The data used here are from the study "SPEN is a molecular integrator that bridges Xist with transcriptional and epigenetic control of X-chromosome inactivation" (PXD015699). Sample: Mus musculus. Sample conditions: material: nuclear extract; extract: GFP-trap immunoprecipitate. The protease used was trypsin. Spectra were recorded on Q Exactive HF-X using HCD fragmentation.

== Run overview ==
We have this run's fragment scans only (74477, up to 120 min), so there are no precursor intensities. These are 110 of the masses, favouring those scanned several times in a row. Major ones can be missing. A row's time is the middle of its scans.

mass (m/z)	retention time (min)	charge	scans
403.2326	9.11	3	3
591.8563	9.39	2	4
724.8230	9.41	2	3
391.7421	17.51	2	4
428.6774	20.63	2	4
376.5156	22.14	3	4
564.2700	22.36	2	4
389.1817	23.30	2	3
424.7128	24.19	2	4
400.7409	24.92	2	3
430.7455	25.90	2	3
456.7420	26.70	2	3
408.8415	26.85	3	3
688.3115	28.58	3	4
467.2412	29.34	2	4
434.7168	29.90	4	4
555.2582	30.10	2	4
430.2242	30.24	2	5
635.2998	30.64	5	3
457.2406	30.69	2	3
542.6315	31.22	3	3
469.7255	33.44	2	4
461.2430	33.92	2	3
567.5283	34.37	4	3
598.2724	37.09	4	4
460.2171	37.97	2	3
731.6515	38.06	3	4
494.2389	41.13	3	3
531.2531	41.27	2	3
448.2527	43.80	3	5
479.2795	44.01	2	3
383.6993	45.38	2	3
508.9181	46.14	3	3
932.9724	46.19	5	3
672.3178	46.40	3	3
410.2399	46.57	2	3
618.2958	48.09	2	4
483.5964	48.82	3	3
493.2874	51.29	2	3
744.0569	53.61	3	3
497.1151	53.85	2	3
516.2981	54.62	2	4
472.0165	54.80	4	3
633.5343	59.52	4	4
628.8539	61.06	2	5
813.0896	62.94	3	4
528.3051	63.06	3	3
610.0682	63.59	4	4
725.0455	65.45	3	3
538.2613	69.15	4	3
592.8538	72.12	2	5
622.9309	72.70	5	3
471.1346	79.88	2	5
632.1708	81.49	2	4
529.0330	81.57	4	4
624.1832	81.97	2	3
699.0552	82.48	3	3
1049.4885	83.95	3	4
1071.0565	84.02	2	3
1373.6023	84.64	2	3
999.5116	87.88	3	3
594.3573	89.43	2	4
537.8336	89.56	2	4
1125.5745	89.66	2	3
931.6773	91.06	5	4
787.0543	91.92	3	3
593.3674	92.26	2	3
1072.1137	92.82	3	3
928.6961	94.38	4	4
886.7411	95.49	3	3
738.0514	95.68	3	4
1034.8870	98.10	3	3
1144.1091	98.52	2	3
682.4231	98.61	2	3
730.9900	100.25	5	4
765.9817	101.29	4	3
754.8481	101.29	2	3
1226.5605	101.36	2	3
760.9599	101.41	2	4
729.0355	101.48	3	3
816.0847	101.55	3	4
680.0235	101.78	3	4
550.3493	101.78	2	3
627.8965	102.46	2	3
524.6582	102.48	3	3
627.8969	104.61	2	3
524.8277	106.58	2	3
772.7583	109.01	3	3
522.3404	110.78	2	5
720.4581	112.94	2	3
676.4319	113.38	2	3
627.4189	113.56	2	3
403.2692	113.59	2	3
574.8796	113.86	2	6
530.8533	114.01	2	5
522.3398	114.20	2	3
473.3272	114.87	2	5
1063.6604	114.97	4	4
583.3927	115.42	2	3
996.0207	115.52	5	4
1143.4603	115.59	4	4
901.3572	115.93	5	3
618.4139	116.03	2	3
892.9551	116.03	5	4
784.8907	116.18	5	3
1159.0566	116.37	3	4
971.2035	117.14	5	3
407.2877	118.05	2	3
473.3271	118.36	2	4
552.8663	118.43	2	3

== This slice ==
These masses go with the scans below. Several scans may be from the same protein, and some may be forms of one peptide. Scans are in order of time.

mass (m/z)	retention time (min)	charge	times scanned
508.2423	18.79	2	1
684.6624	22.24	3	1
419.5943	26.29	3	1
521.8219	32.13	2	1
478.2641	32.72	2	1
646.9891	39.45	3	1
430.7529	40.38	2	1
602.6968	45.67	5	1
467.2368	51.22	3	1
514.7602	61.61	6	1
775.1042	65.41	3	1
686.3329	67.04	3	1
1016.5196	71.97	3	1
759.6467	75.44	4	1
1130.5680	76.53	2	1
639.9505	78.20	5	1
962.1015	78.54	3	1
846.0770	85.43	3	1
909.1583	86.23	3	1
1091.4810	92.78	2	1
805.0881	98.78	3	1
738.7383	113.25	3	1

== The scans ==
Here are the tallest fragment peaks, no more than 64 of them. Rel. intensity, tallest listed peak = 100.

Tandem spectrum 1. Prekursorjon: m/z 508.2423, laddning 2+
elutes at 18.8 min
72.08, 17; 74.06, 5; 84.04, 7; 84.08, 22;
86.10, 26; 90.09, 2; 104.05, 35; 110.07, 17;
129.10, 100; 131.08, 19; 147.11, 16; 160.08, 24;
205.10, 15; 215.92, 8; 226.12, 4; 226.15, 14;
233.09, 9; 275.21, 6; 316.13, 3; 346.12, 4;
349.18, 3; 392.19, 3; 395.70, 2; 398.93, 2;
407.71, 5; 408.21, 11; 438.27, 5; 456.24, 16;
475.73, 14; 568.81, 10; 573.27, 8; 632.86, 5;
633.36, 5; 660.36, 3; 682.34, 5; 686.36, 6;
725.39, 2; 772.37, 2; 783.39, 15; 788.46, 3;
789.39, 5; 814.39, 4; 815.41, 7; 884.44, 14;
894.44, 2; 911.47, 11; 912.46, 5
Ions assigned:
74.06,imm(T)
84.04,imm(E-H2O)
84.08,imm(K-NH3)
104.05,imm(M)
129.10,y1-H2O+
147.11,y1+
205.10,a2+
233.09,b2+
275.21,y2+
316.13,b3-H2O+
346.12,int TED
392.19,y6++
438.27,y3+
682.34,y5+
783.39,y6+
884.44,y7+
Possible sequences: {"MTTEDYKK": 0.99}
Likely also present: SAVKPKPQLSHSSR, 3+, precursor 507.95. Ions: y3+ 349.18, y5+ 573.27, y6+ 686.36, y8+ 911.47

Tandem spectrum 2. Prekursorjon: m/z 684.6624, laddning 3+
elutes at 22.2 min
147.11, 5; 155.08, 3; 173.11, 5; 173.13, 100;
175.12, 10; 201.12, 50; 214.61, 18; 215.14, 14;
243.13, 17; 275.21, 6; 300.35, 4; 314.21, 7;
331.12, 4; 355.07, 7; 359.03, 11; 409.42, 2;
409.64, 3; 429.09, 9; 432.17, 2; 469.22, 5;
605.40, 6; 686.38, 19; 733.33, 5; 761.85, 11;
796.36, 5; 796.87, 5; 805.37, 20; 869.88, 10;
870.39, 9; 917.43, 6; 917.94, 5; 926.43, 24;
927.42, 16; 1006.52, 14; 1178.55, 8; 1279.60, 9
Ions assigned:
147.11,y1+
173.13,a2+
201.12,b2+
215.14,int LE-CO
243.13,int LE
275.21,y2+
314.21,b3+
432.17,int NDTT
605.40,y5+
733.33,y14++
761.85,y15++
796.36,y16-H2O++
796.87,y16-NH3++
805.37,y16++
869.88,y17++
917.43,y18-H2O++
926.43,y18++
1006.52,y9+
1178.55,y11+
1279.60,y12+
Possible sequences: {"TVLESGGETGDGDNDTTKKK": 0.99}

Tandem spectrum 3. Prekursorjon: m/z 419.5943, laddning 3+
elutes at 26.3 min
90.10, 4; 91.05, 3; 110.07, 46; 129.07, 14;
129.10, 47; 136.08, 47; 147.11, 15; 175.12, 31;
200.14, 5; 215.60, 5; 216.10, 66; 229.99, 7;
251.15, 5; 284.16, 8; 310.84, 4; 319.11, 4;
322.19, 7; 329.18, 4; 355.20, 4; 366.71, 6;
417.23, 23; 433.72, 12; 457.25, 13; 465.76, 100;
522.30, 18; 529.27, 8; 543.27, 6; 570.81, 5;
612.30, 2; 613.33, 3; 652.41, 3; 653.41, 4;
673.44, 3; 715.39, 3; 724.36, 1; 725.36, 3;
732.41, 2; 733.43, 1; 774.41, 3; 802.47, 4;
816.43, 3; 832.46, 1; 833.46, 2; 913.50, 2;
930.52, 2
Ions assigned:
175.12,y1+
284.16,b5-NH3++
457.25,y8-NH3++
673.44,y6+
802.47,y7+
913.50,y8-NH3+
930.52,y8+
Possible sequences: {"KVVQETGIKVR": 0.90}

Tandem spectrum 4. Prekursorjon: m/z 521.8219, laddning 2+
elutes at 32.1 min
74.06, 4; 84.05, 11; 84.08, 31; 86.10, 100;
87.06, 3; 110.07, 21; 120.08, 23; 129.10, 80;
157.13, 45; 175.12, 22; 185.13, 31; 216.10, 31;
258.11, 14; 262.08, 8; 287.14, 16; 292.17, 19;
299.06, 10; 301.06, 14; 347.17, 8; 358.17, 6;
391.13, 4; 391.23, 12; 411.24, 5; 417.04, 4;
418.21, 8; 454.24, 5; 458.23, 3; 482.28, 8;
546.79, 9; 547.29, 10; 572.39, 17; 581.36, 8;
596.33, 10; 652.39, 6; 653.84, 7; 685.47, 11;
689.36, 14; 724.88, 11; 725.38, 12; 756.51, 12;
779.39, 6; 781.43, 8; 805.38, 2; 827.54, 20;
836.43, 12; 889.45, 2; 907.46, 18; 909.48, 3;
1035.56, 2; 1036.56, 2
Ions assigned:
84.05,imm(Q-NH3)
84.08,imm(K-NH3)
86.10,imm(L/I)
129.10,y1-H2O+
216.10,b2+
287.14,b3+
358.17,b4+
572.39,y5+
685.47,y6+
756.51,y7+
827.54,y8+
Possible sequences: {"SQAALGVLRK": 0.90}

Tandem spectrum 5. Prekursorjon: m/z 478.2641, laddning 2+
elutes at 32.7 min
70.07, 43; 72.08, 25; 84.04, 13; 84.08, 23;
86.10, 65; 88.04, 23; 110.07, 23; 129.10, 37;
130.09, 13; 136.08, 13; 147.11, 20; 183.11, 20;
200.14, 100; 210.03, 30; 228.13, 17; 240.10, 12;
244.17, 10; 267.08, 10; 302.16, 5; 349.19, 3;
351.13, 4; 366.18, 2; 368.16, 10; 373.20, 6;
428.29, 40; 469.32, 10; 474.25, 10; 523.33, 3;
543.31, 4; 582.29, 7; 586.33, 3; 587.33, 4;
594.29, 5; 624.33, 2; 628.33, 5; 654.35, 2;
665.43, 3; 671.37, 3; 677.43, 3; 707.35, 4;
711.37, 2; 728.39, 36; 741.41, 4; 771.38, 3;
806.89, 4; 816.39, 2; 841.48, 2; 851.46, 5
Ions assigned:
70.07,imm(P)
84.04,imm(Q-NH3)
84.08,imm(K-NH3)
86.10,imm(L/I)
88.04,imm(D)
129.10,y1-H2O+
130.09,y1-NH3+
147.11,y1+
200.14,a2+
228.13,b2+
428.29,y4+
543.31,y5+
654.35,y6-NH3+
671.37,y6+
711.37,y7-NH3+
728.39,y7+
841.48,y8+
Possible sequences: {"NLGQDPALK": 0.99}

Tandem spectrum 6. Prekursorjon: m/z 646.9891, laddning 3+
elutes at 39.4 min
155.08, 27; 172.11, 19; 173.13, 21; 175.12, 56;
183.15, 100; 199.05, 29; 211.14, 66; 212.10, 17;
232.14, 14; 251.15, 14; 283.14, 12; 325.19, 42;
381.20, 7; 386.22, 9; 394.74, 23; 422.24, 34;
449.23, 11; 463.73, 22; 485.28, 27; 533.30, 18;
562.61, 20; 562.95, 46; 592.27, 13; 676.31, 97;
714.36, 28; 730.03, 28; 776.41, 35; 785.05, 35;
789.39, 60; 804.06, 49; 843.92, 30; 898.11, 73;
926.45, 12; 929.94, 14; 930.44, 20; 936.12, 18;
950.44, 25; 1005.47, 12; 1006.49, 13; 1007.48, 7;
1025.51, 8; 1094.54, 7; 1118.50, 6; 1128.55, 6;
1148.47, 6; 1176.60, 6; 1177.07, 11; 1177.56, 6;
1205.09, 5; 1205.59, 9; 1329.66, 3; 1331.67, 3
Ions assigned: no ion series assigned
Possible sequences: unassigned

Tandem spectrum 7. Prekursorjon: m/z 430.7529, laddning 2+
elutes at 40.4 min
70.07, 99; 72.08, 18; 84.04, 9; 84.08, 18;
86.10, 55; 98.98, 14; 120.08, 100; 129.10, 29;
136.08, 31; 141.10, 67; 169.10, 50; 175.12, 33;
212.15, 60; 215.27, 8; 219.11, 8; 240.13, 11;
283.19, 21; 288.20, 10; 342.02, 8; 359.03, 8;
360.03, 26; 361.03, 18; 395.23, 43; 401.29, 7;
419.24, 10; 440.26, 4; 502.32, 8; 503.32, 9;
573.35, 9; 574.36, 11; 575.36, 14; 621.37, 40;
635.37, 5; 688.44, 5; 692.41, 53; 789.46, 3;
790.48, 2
Ions assigned:
70.07,imm(P)
86.10,imm(L/I)
136.08,imm(Y)
141.10,a2+
169.10,b2+
175.12,y1+
240.13,b3+
288.20,y2+
395.23,y7++
401.29,y3+
621.37,y5+
692.41,y6+
789.46,y7+
Possible sequences: {"APAGYIIR": 0.99}

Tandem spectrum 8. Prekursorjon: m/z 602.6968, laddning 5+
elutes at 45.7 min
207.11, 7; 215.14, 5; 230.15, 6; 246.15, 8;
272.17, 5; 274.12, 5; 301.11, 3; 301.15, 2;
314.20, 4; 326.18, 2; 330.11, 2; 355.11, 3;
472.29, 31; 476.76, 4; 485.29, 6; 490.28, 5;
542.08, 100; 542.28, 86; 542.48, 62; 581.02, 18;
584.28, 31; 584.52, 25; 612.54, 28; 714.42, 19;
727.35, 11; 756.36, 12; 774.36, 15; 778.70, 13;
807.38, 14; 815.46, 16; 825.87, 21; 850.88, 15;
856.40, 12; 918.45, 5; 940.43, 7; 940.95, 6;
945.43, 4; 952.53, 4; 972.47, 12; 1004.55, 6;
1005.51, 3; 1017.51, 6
Ions assigned:
472.29,y4+
714.42,y6+
727.35,b7-NH3+
815.46,y7+
825.87,y14++
952.53,y8+
1017.51,b9+
Possible sequences: {"TTLKGDQSWITKHDDSEDHTIEPLSR": 0.90}

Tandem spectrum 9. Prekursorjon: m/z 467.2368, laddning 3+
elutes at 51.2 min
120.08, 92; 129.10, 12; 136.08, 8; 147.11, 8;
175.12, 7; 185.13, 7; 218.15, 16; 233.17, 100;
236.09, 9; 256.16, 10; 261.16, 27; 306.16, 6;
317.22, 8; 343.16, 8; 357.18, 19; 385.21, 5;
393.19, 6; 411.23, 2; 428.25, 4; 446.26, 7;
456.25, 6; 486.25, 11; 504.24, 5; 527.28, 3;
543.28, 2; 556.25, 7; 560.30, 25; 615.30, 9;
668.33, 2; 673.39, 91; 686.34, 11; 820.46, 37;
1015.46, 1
Ions assigned:
185.13,y1+
256.16,b3+
385.21,b4+
486.25,y4+
615.30,y5+
668.33,y6-H2O+
686.34,y6+
Possible sequences: {"AALEDTLAETEAR[+10.0083]": 0.90}

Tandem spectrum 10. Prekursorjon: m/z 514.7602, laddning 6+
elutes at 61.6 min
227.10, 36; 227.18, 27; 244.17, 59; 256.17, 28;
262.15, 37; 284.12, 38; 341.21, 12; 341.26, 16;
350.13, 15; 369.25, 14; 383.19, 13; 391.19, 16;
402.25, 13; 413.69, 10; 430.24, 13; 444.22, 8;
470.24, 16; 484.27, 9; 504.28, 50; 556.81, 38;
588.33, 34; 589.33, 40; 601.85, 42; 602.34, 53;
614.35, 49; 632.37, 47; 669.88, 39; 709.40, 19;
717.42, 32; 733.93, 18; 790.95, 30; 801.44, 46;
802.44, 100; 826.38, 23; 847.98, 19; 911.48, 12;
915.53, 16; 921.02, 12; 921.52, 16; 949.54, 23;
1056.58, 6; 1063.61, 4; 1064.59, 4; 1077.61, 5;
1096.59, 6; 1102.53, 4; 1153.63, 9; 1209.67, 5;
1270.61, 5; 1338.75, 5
Ions assigned: no ion series assigned
Possible sequences: no peptide assigned

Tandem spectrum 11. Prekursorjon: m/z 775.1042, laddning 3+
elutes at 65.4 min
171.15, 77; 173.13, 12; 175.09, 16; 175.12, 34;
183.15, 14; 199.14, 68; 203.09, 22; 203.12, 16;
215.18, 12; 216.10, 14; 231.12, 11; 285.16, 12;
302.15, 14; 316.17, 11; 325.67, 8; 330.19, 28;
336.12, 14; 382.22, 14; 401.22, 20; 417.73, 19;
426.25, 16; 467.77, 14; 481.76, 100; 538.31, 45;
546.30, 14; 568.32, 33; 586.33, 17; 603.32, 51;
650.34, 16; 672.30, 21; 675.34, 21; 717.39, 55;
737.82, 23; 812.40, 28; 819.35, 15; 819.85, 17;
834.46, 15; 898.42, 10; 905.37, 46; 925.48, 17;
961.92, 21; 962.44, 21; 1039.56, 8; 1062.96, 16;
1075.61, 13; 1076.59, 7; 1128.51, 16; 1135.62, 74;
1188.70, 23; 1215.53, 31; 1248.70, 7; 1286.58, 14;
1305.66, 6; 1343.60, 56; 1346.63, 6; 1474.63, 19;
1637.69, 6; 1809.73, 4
Ions assigned:
325.67,b5++
382.22,b6++
417.73,b7++
481.76,b8++
538.31,b9++
568.32,y11++
586.33,b10-NH3++
650.34,b5+
675.34,y7+
812.40,y8+
834.46,b7+
925.48,y9+
1075.61,b9+
1135.62,y11+
1188.70,b10+
1248.70,y12+
Possible sequences: {"RDQHILAQLLPLLHGNVNGSK": 0.90}

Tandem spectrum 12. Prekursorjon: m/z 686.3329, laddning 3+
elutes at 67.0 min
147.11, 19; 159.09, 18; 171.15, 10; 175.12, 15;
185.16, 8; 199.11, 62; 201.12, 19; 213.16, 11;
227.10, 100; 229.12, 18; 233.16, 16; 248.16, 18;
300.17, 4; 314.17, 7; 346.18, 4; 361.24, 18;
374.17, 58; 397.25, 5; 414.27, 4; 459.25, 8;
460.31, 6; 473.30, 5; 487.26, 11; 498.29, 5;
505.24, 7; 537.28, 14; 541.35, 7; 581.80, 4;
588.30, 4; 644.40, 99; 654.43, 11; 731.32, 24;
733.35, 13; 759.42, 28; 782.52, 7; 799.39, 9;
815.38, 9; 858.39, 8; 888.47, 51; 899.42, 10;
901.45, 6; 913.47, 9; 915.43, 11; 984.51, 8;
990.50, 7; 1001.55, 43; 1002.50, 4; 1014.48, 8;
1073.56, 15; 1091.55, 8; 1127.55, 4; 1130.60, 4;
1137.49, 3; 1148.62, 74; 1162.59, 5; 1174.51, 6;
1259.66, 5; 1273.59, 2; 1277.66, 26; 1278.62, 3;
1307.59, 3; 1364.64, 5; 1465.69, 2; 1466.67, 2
Ions assigned:
175.12,y1+
201.12,a2+
229.12,b2+
581.80,y10++
733.35,y13++
858.39,y15++
990.50,y8+
1091.55,y9+
1162.59,y10+
1364.64,y12+
1465.69,y13+
Possible sequences: {"IDLSYTSDATEDLKQAMR": 0.90}

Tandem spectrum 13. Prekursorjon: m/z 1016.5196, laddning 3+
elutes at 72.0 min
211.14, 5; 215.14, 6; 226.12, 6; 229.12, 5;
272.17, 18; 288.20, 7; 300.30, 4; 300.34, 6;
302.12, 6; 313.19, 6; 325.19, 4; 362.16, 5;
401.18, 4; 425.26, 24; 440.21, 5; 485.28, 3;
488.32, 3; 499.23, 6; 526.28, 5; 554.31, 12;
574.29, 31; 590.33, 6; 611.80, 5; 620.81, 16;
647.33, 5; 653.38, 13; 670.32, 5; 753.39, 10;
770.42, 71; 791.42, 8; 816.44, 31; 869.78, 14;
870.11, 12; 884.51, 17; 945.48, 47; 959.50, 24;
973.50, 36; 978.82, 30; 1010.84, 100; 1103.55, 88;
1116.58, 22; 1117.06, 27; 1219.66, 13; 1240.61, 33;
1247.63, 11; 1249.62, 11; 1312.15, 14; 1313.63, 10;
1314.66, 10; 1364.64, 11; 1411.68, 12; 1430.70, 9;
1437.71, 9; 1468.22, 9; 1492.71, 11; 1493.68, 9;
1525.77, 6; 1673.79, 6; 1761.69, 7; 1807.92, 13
Ions assigned:
288.20,y2+
488.32,y4+
791.42,y7+
945.48,a9+
973.50,b9+
1249.62,y11+
1364.64,y12+
1492.71,y13+
Possible sequences: {"IGSEDEKLTGLPSKVQDTVEESSESILR as its M+1 isotope": 0.80}

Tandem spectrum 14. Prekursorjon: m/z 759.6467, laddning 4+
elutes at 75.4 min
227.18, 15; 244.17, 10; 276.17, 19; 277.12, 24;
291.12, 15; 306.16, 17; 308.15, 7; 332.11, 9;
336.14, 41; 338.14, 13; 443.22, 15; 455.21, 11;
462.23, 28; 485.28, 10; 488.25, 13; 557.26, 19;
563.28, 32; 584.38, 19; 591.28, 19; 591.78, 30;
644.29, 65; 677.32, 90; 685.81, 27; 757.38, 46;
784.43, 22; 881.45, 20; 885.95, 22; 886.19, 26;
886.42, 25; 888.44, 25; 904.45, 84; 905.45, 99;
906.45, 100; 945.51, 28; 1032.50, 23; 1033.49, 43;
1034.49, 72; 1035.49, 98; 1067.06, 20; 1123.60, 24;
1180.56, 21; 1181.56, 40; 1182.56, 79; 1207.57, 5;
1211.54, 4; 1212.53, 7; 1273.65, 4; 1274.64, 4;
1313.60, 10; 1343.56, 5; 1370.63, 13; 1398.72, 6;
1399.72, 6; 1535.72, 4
Ions assigned:
227.18,b2+
276.17,y2+
332.11,int SED
462.23,y4+
563.28,y5+
591.28,b10-NH3++
677.32,y6+
886.42,y8-H2O+
904.45,y8+
945.51,b16++
1033.49,y9+
1123.60,b19++
1181.56,b10-NH3+
1274.64,y11+
1398.72,b12+
1399.72,b12+ M+1
Possible sequences: {"LLSEDVKSYYTVHLLQLENINTGETR": 0.90}

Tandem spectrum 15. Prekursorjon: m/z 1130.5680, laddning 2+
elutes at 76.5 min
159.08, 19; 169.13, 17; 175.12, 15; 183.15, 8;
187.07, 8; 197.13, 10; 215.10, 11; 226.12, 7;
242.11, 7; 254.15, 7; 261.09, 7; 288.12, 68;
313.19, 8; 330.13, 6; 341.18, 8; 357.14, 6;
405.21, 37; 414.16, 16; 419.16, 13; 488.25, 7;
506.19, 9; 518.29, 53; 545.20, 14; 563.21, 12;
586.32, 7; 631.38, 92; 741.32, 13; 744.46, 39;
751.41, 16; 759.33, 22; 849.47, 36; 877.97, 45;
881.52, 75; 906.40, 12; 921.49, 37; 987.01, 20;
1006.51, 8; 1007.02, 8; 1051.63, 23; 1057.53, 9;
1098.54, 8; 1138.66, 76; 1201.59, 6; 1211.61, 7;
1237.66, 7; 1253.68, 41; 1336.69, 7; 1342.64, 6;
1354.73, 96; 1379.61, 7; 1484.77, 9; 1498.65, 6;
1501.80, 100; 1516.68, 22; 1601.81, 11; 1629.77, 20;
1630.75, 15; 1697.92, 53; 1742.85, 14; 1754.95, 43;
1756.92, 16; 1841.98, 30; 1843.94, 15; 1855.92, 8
Ions assigned:
159.08,b2+
169.13,int PV-CO
187.07,int GE
197.13,int PV
242.11,int SGP
254.15,int GPV
261.09,int EM
288.12,b3+
341.18,int SGPV
405.21,y3+
419.16,b4+
506.19,b5+
518.29,y4+
545.20,b6-H2O+
563.21,b6+
631.38,y5+
741.32,b8-H2O+
744.46,y6+
751.41,y13++
759.33,b8+
849.47,y15++
877.97,y16++
881.52,y7+
906.40,b9+
921.49,y17++
987.01,y18++
1006.51,b19++
1051.63,y9+
1138.66,y10+
1253.68,y11+
1354.73,y12+
1379.61,b14+
1484.77,y13-NH3+
1498.65,b15-H2O+
1501.80,y13+
1516.68,b15+
1629.77,b16+
1697.92,y15+
1742.85,b17+
1754.95,y16+
1841.98,y17+
1855.92,b18+
Possible sequences: {"TGEMSGPVFTDSGIHIILRTE": 0.99}

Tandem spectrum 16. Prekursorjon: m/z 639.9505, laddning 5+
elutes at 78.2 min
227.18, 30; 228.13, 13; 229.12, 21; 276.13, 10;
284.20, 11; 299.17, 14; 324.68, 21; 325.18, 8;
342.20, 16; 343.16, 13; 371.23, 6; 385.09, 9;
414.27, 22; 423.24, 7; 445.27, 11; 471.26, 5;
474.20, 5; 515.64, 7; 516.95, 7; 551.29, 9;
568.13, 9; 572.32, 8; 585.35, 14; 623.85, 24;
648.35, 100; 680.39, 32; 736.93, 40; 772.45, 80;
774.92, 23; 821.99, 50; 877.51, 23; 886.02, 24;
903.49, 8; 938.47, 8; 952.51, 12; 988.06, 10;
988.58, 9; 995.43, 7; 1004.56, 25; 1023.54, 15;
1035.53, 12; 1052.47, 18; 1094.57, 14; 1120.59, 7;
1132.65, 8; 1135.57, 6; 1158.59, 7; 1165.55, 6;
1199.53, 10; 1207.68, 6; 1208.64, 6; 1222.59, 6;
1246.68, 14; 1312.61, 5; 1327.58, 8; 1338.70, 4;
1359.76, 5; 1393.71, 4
Ions assigned:
227.18,b2+
228.13,int LN
229.12,int LD
276.13,int FQ
284.20,int VAL
299.17,int QVA
324.68,y5++
342.20,b3+
343.16,int DLN
423.24,y3+
445.27,y7++
471.26,int LNKD
474.20,int DLNM
551.29,y4+
623.85,y10++
648.35,y5+
680.39,y11++
736.93,y12++
772.45,y13++
821.99,y14++
877.51,y15-NH3++
886.02,y15++
988.06,y17++
1004.56,y8+
1023.54,b18-H2O++
1132.65,y9+
1246.68,y10+
Possible sequences: {"LLDLNMKEYTGFQVALLNKDLKPQTFR": 0.99}

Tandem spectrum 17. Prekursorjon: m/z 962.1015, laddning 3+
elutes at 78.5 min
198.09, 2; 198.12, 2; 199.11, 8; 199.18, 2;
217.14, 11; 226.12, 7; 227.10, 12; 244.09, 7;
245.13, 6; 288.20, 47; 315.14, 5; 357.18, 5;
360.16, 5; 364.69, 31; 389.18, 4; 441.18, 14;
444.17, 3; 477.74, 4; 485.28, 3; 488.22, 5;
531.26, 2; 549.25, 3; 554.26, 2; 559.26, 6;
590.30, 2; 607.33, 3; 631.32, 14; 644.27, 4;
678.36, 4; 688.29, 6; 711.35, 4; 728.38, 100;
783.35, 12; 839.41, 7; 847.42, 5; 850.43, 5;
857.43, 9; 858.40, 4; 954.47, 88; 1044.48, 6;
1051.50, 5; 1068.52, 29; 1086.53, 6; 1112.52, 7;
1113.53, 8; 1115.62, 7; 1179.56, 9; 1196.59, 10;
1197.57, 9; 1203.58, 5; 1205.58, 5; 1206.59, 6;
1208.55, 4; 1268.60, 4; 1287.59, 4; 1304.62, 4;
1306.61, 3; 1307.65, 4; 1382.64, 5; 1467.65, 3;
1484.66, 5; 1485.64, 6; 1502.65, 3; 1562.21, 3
Ions assigned:
199.11,int PE-CO
217.14,a2+
227.10,int PE
244.09,int DQ
245.13,b2+
288.20,y2+
357.18,int LDQ
360.16,b3+
364.69,y6++
441.18,int PPMD
444.17,int DQAE
477.74,y8++
488.22,b4+
554.26,int PPMDI
559.26,b5+
631.32,y5+
688.29,b6+
711.35,y6-NH3+
728.38,y6+
839.41,y7-H2O+
954.47,y8+
1051.50,y9-NH3+
1068.52,y9+
1196.59,y10+
1382.64,y11+
1485.64,b14-NH3+
1502.65,b14+
Possible sequences: {"MLDQAENELENGGTWQNPEPPMDIR": 0.99}

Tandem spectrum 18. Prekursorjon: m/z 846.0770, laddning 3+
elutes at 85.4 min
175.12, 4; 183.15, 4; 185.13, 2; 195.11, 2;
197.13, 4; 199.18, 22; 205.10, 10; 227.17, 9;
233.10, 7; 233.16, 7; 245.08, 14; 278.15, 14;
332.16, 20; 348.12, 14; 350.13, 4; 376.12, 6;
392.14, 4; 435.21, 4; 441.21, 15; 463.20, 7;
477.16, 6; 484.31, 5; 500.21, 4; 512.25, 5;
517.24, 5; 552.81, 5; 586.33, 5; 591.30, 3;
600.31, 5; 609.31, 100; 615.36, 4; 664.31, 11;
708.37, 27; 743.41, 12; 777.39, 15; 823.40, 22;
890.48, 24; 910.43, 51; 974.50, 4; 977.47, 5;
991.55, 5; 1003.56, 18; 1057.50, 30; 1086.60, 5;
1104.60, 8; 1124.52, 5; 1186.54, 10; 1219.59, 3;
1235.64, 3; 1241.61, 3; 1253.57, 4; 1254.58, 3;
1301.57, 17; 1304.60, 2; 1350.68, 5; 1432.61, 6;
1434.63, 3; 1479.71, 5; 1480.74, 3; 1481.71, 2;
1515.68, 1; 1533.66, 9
Ions assigned:
197.13,int VP
199.18,a2+
205.10,int TM-CO
227.17,b2+
233.10,int TM
245.08,int DE
278.15,y2+
332.16,int PAY
348.12,int TMD
350.13,int FSD
376.12,int MDE
392.14,int DEF
441.21,y3+
463.20,int PAYM
477.16,int TMDE
484.31,b4+
512.25,y4+
517.24,int KEMQ
552.81,b9++
609.31,y5+
615.36,b5+
708.37,y6+
743.41,b6+
823.40,y7+
890.48,b7+
910.43,y8+
1003.56,b8+
1057.50,y9+
1086.60,b9-H2O+
1104.60,b9+
1186.54,y10+
1235.64,b10+
1301.57,y11+
1350.68,b11+
1432.61,y12+
1479.71,b12+
1533.66,y13+
Possible sequences: {"IIKEMQFITMDEFSDVPAYMK": 0.99}

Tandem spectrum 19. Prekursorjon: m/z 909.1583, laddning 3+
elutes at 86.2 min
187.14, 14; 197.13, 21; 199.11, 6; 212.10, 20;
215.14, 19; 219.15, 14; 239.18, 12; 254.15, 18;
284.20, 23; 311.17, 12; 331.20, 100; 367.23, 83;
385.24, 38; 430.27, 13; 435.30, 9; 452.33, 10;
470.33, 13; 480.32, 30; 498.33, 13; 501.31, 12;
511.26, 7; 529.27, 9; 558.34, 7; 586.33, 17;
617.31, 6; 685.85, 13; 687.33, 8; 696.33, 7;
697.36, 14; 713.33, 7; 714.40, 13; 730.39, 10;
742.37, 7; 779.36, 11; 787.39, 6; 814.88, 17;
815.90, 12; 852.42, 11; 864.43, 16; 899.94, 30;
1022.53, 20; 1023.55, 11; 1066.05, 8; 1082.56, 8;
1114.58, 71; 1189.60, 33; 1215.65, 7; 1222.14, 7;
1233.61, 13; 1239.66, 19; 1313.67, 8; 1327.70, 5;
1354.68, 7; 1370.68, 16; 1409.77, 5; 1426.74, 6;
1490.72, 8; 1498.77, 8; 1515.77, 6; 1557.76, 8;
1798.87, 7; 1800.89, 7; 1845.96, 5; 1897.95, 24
Ions assigned:
187.14,int LT-CO
197.13,int VP
199.11,int PT
212.10,int PN
215.14,int LT
284.20,b3+
331.20,y3+
367.23,b4-H2O+
385.24,b4+
430.27,y4+
470.33,a5+
480.32,b5-H2O+
498.33,b5+
501.31,y5+
617.31,int PSPTPH
685.85,y13++
1022.53,y19++
1066.05,y20++
1114.58,y21++
1189.60,b23-NH3++
1239.66,y12+
1370.68,y13+
1498.77,y14+
1845.96,y17+
Possible sequences: {"GLLTLPSPTPHLQMPNLEDAVAVPSK": 0.90}

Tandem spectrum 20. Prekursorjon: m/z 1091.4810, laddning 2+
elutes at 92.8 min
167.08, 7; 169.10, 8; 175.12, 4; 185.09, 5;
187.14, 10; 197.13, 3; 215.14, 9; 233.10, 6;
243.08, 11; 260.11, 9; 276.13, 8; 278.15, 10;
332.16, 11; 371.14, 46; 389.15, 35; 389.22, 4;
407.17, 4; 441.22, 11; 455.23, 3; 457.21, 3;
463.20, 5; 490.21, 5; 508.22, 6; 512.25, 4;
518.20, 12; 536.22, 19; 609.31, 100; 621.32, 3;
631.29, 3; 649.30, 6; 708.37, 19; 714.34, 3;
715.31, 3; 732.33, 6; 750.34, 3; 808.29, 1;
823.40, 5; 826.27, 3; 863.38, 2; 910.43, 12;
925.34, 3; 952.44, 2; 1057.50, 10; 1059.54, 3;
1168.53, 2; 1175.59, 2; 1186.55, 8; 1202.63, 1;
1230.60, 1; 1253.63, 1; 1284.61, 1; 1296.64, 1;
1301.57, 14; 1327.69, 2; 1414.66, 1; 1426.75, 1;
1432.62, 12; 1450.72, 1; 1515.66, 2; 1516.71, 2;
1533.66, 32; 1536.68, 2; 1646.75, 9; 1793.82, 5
Against scan 18, the neutral mass is about 354.26 Da lighter. Shared peaks include that scan's y6+, y7+, y8+, y9+, y10+, y11+, y12+ and y13+. Shifted by that mass: scan 18's b6+ to 389.15 (b3+ here), b7+ to 536.22 (b4+ here), b8+ to 649.30 (b5+ here).
Ions assigned:
169.10,int PA
187.14,int IT-CO
197.13,int VP
215.14,int IT
233.10,a2+
243.08,b2-H2O+
260.11,int MQ
276.13,int QF
278.15,y2+
332.16,int PAY
371.14,b3-H2O+
389.15,b3+
389.22,int QFI
407.17,int MQF
441.22,y3+
463.20,int PAYM
508.22,a4+
512.25,y4+
536.22,b4+
609.31,y5+
631.29,b5-H2O+
649.30,b5+
708.37,y6+
823.40,y7+
863.38,b7-H2O+
910.43,y8+
952.44,y16-H2O++
1057.50,y9+
1168.53,y10-H2O+
1186.55,y10+
1301.57,y11+
1432.62,y12+
1533.66,y13+
1646.75,y14+
1793.82,y15+
Possible sequences: {"EMQFITMDEFSDVPAYMK": 0.99}

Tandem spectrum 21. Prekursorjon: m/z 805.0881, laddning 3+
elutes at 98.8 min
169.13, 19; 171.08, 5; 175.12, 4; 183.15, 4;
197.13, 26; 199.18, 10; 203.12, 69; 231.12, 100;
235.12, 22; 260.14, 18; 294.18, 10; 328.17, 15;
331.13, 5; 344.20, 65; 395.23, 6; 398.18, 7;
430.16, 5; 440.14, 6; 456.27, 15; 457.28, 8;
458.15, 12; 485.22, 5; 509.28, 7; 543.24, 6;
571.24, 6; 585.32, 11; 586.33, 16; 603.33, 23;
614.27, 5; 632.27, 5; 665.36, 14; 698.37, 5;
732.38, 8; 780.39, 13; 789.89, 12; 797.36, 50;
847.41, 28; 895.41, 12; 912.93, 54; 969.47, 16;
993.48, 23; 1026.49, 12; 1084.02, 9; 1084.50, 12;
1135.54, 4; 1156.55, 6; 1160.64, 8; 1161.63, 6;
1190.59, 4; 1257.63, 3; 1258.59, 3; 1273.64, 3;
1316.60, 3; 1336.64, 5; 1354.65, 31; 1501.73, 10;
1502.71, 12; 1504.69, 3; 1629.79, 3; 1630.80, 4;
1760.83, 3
Ions assigned:
169.13,int PV-CO
197.13,int PV
203.12,a2+
231.12,b2+
235.12,int PH
260.14,int MK
294.18,int PVP
328.17,int PVM
344.20,b3+
398.18,int PHY
456.27,int PVMK
457.28,b4+
485.22,int PHYS
603.33,int PVMKF
797.36,y6+
993.48,y8+
1156.55,y9+
1336.64,y11-H2O+
1354.65,y11+
1501.73,y12+
Possible sequences: {"MVLLPVMKFPTYPVPHYSFF": 0.99}

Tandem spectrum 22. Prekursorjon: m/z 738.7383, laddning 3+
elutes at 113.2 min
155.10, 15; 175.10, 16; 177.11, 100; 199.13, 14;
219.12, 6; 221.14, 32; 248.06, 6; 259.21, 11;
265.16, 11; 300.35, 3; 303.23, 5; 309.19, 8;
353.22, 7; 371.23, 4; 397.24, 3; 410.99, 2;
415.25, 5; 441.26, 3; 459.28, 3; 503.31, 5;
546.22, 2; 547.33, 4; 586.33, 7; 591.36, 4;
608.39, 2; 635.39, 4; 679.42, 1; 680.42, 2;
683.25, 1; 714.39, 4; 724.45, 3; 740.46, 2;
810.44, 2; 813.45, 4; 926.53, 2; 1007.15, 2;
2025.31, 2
Ions assigned: no ion series assigned
Possible sequences: no peptide assigned

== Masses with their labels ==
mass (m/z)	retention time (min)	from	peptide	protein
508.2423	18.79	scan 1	MTTEDYKK	Zfp185
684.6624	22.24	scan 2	TVLESGGETGDGDNDTTKKK	Dkc1
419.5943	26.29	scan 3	KVVQETGIKVR	Ints6
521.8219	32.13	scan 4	SQAALGVLRK	Zfp185
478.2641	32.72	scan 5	NLGQDPALK	Ska1
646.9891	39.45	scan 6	unknown	-
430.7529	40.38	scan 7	APAGYIIR	Zfp185
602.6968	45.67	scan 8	TTLKGDQSWITKHDDSEDHTIEPLSR	Zfp185
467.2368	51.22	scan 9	AALEDTLAETEAR[+10.0083]	-
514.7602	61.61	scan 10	unknown	-
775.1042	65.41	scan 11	RDQHILAQLLPLLHGNVNGSK	Chaf1a
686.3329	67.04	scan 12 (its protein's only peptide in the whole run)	IDLSYTSDATEDLKQAMR	Cenpe (rests on one peptide)
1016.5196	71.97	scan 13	IGSEDEKLTGLPSKVQDTVEESSESILR as its M+1 isotope (uncertain)	Ptpn2, if the peptide is right
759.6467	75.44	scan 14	LLSEDVKSYYTVHLLQLENINTGETR	Ptpn2
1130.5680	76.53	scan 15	TGEMSGPVFTDSGIHIILRTE	Pin1
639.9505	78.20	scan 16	LLDLNMKEYTGFQVALLNKDLKPQTFR	Ints6
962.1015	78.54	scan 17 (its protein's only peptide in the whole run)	MLDQAENELENGGTWQNPEPPMDIR	Zrsr2 (rests on one peptide)
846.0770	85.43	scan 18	IIKEMQFITMDEFSDVPAYMK	Ska1
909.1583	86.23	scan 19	GLLTLPSPTPHLQMPNLEDAVAVPSK	Chaf1a
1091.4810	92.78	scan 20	EMQFITMDEFSDVPAYMK	Ska1
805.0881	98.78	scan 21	MVLLPVMKFPTYPVPHYSFF	Strbp
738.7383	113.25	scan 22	unknown	-

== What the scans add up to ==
- Scans 1, 4, 7 and 8: 4 peptides of Zinc finger protein 185 (Zfp185, G5E8W8). These scans cover residues 33-58, 81-88, 135-142 and 172-181 of its 486 residues.
- Scans 3 and 16: 2 peptides of Integrator complex subunit 6 (Ints6, Q6PCM2). These scans cover residues 477-487 and 515-541 of its 883 residues.
- Scans 5, 18 and 20: 3 peptides of SKA complex subunit 1 (Ska1, Q9CPV1). These scans cover residues 27-35 and 132-152 of its 254 residues.
- Scans 11 and 19: 2 peptides of Chromatin assembly factor 1 subunit A (Chaf1a, Q9QWF0). These scans cover residues 710-730 and 743-768 of its 911 residues.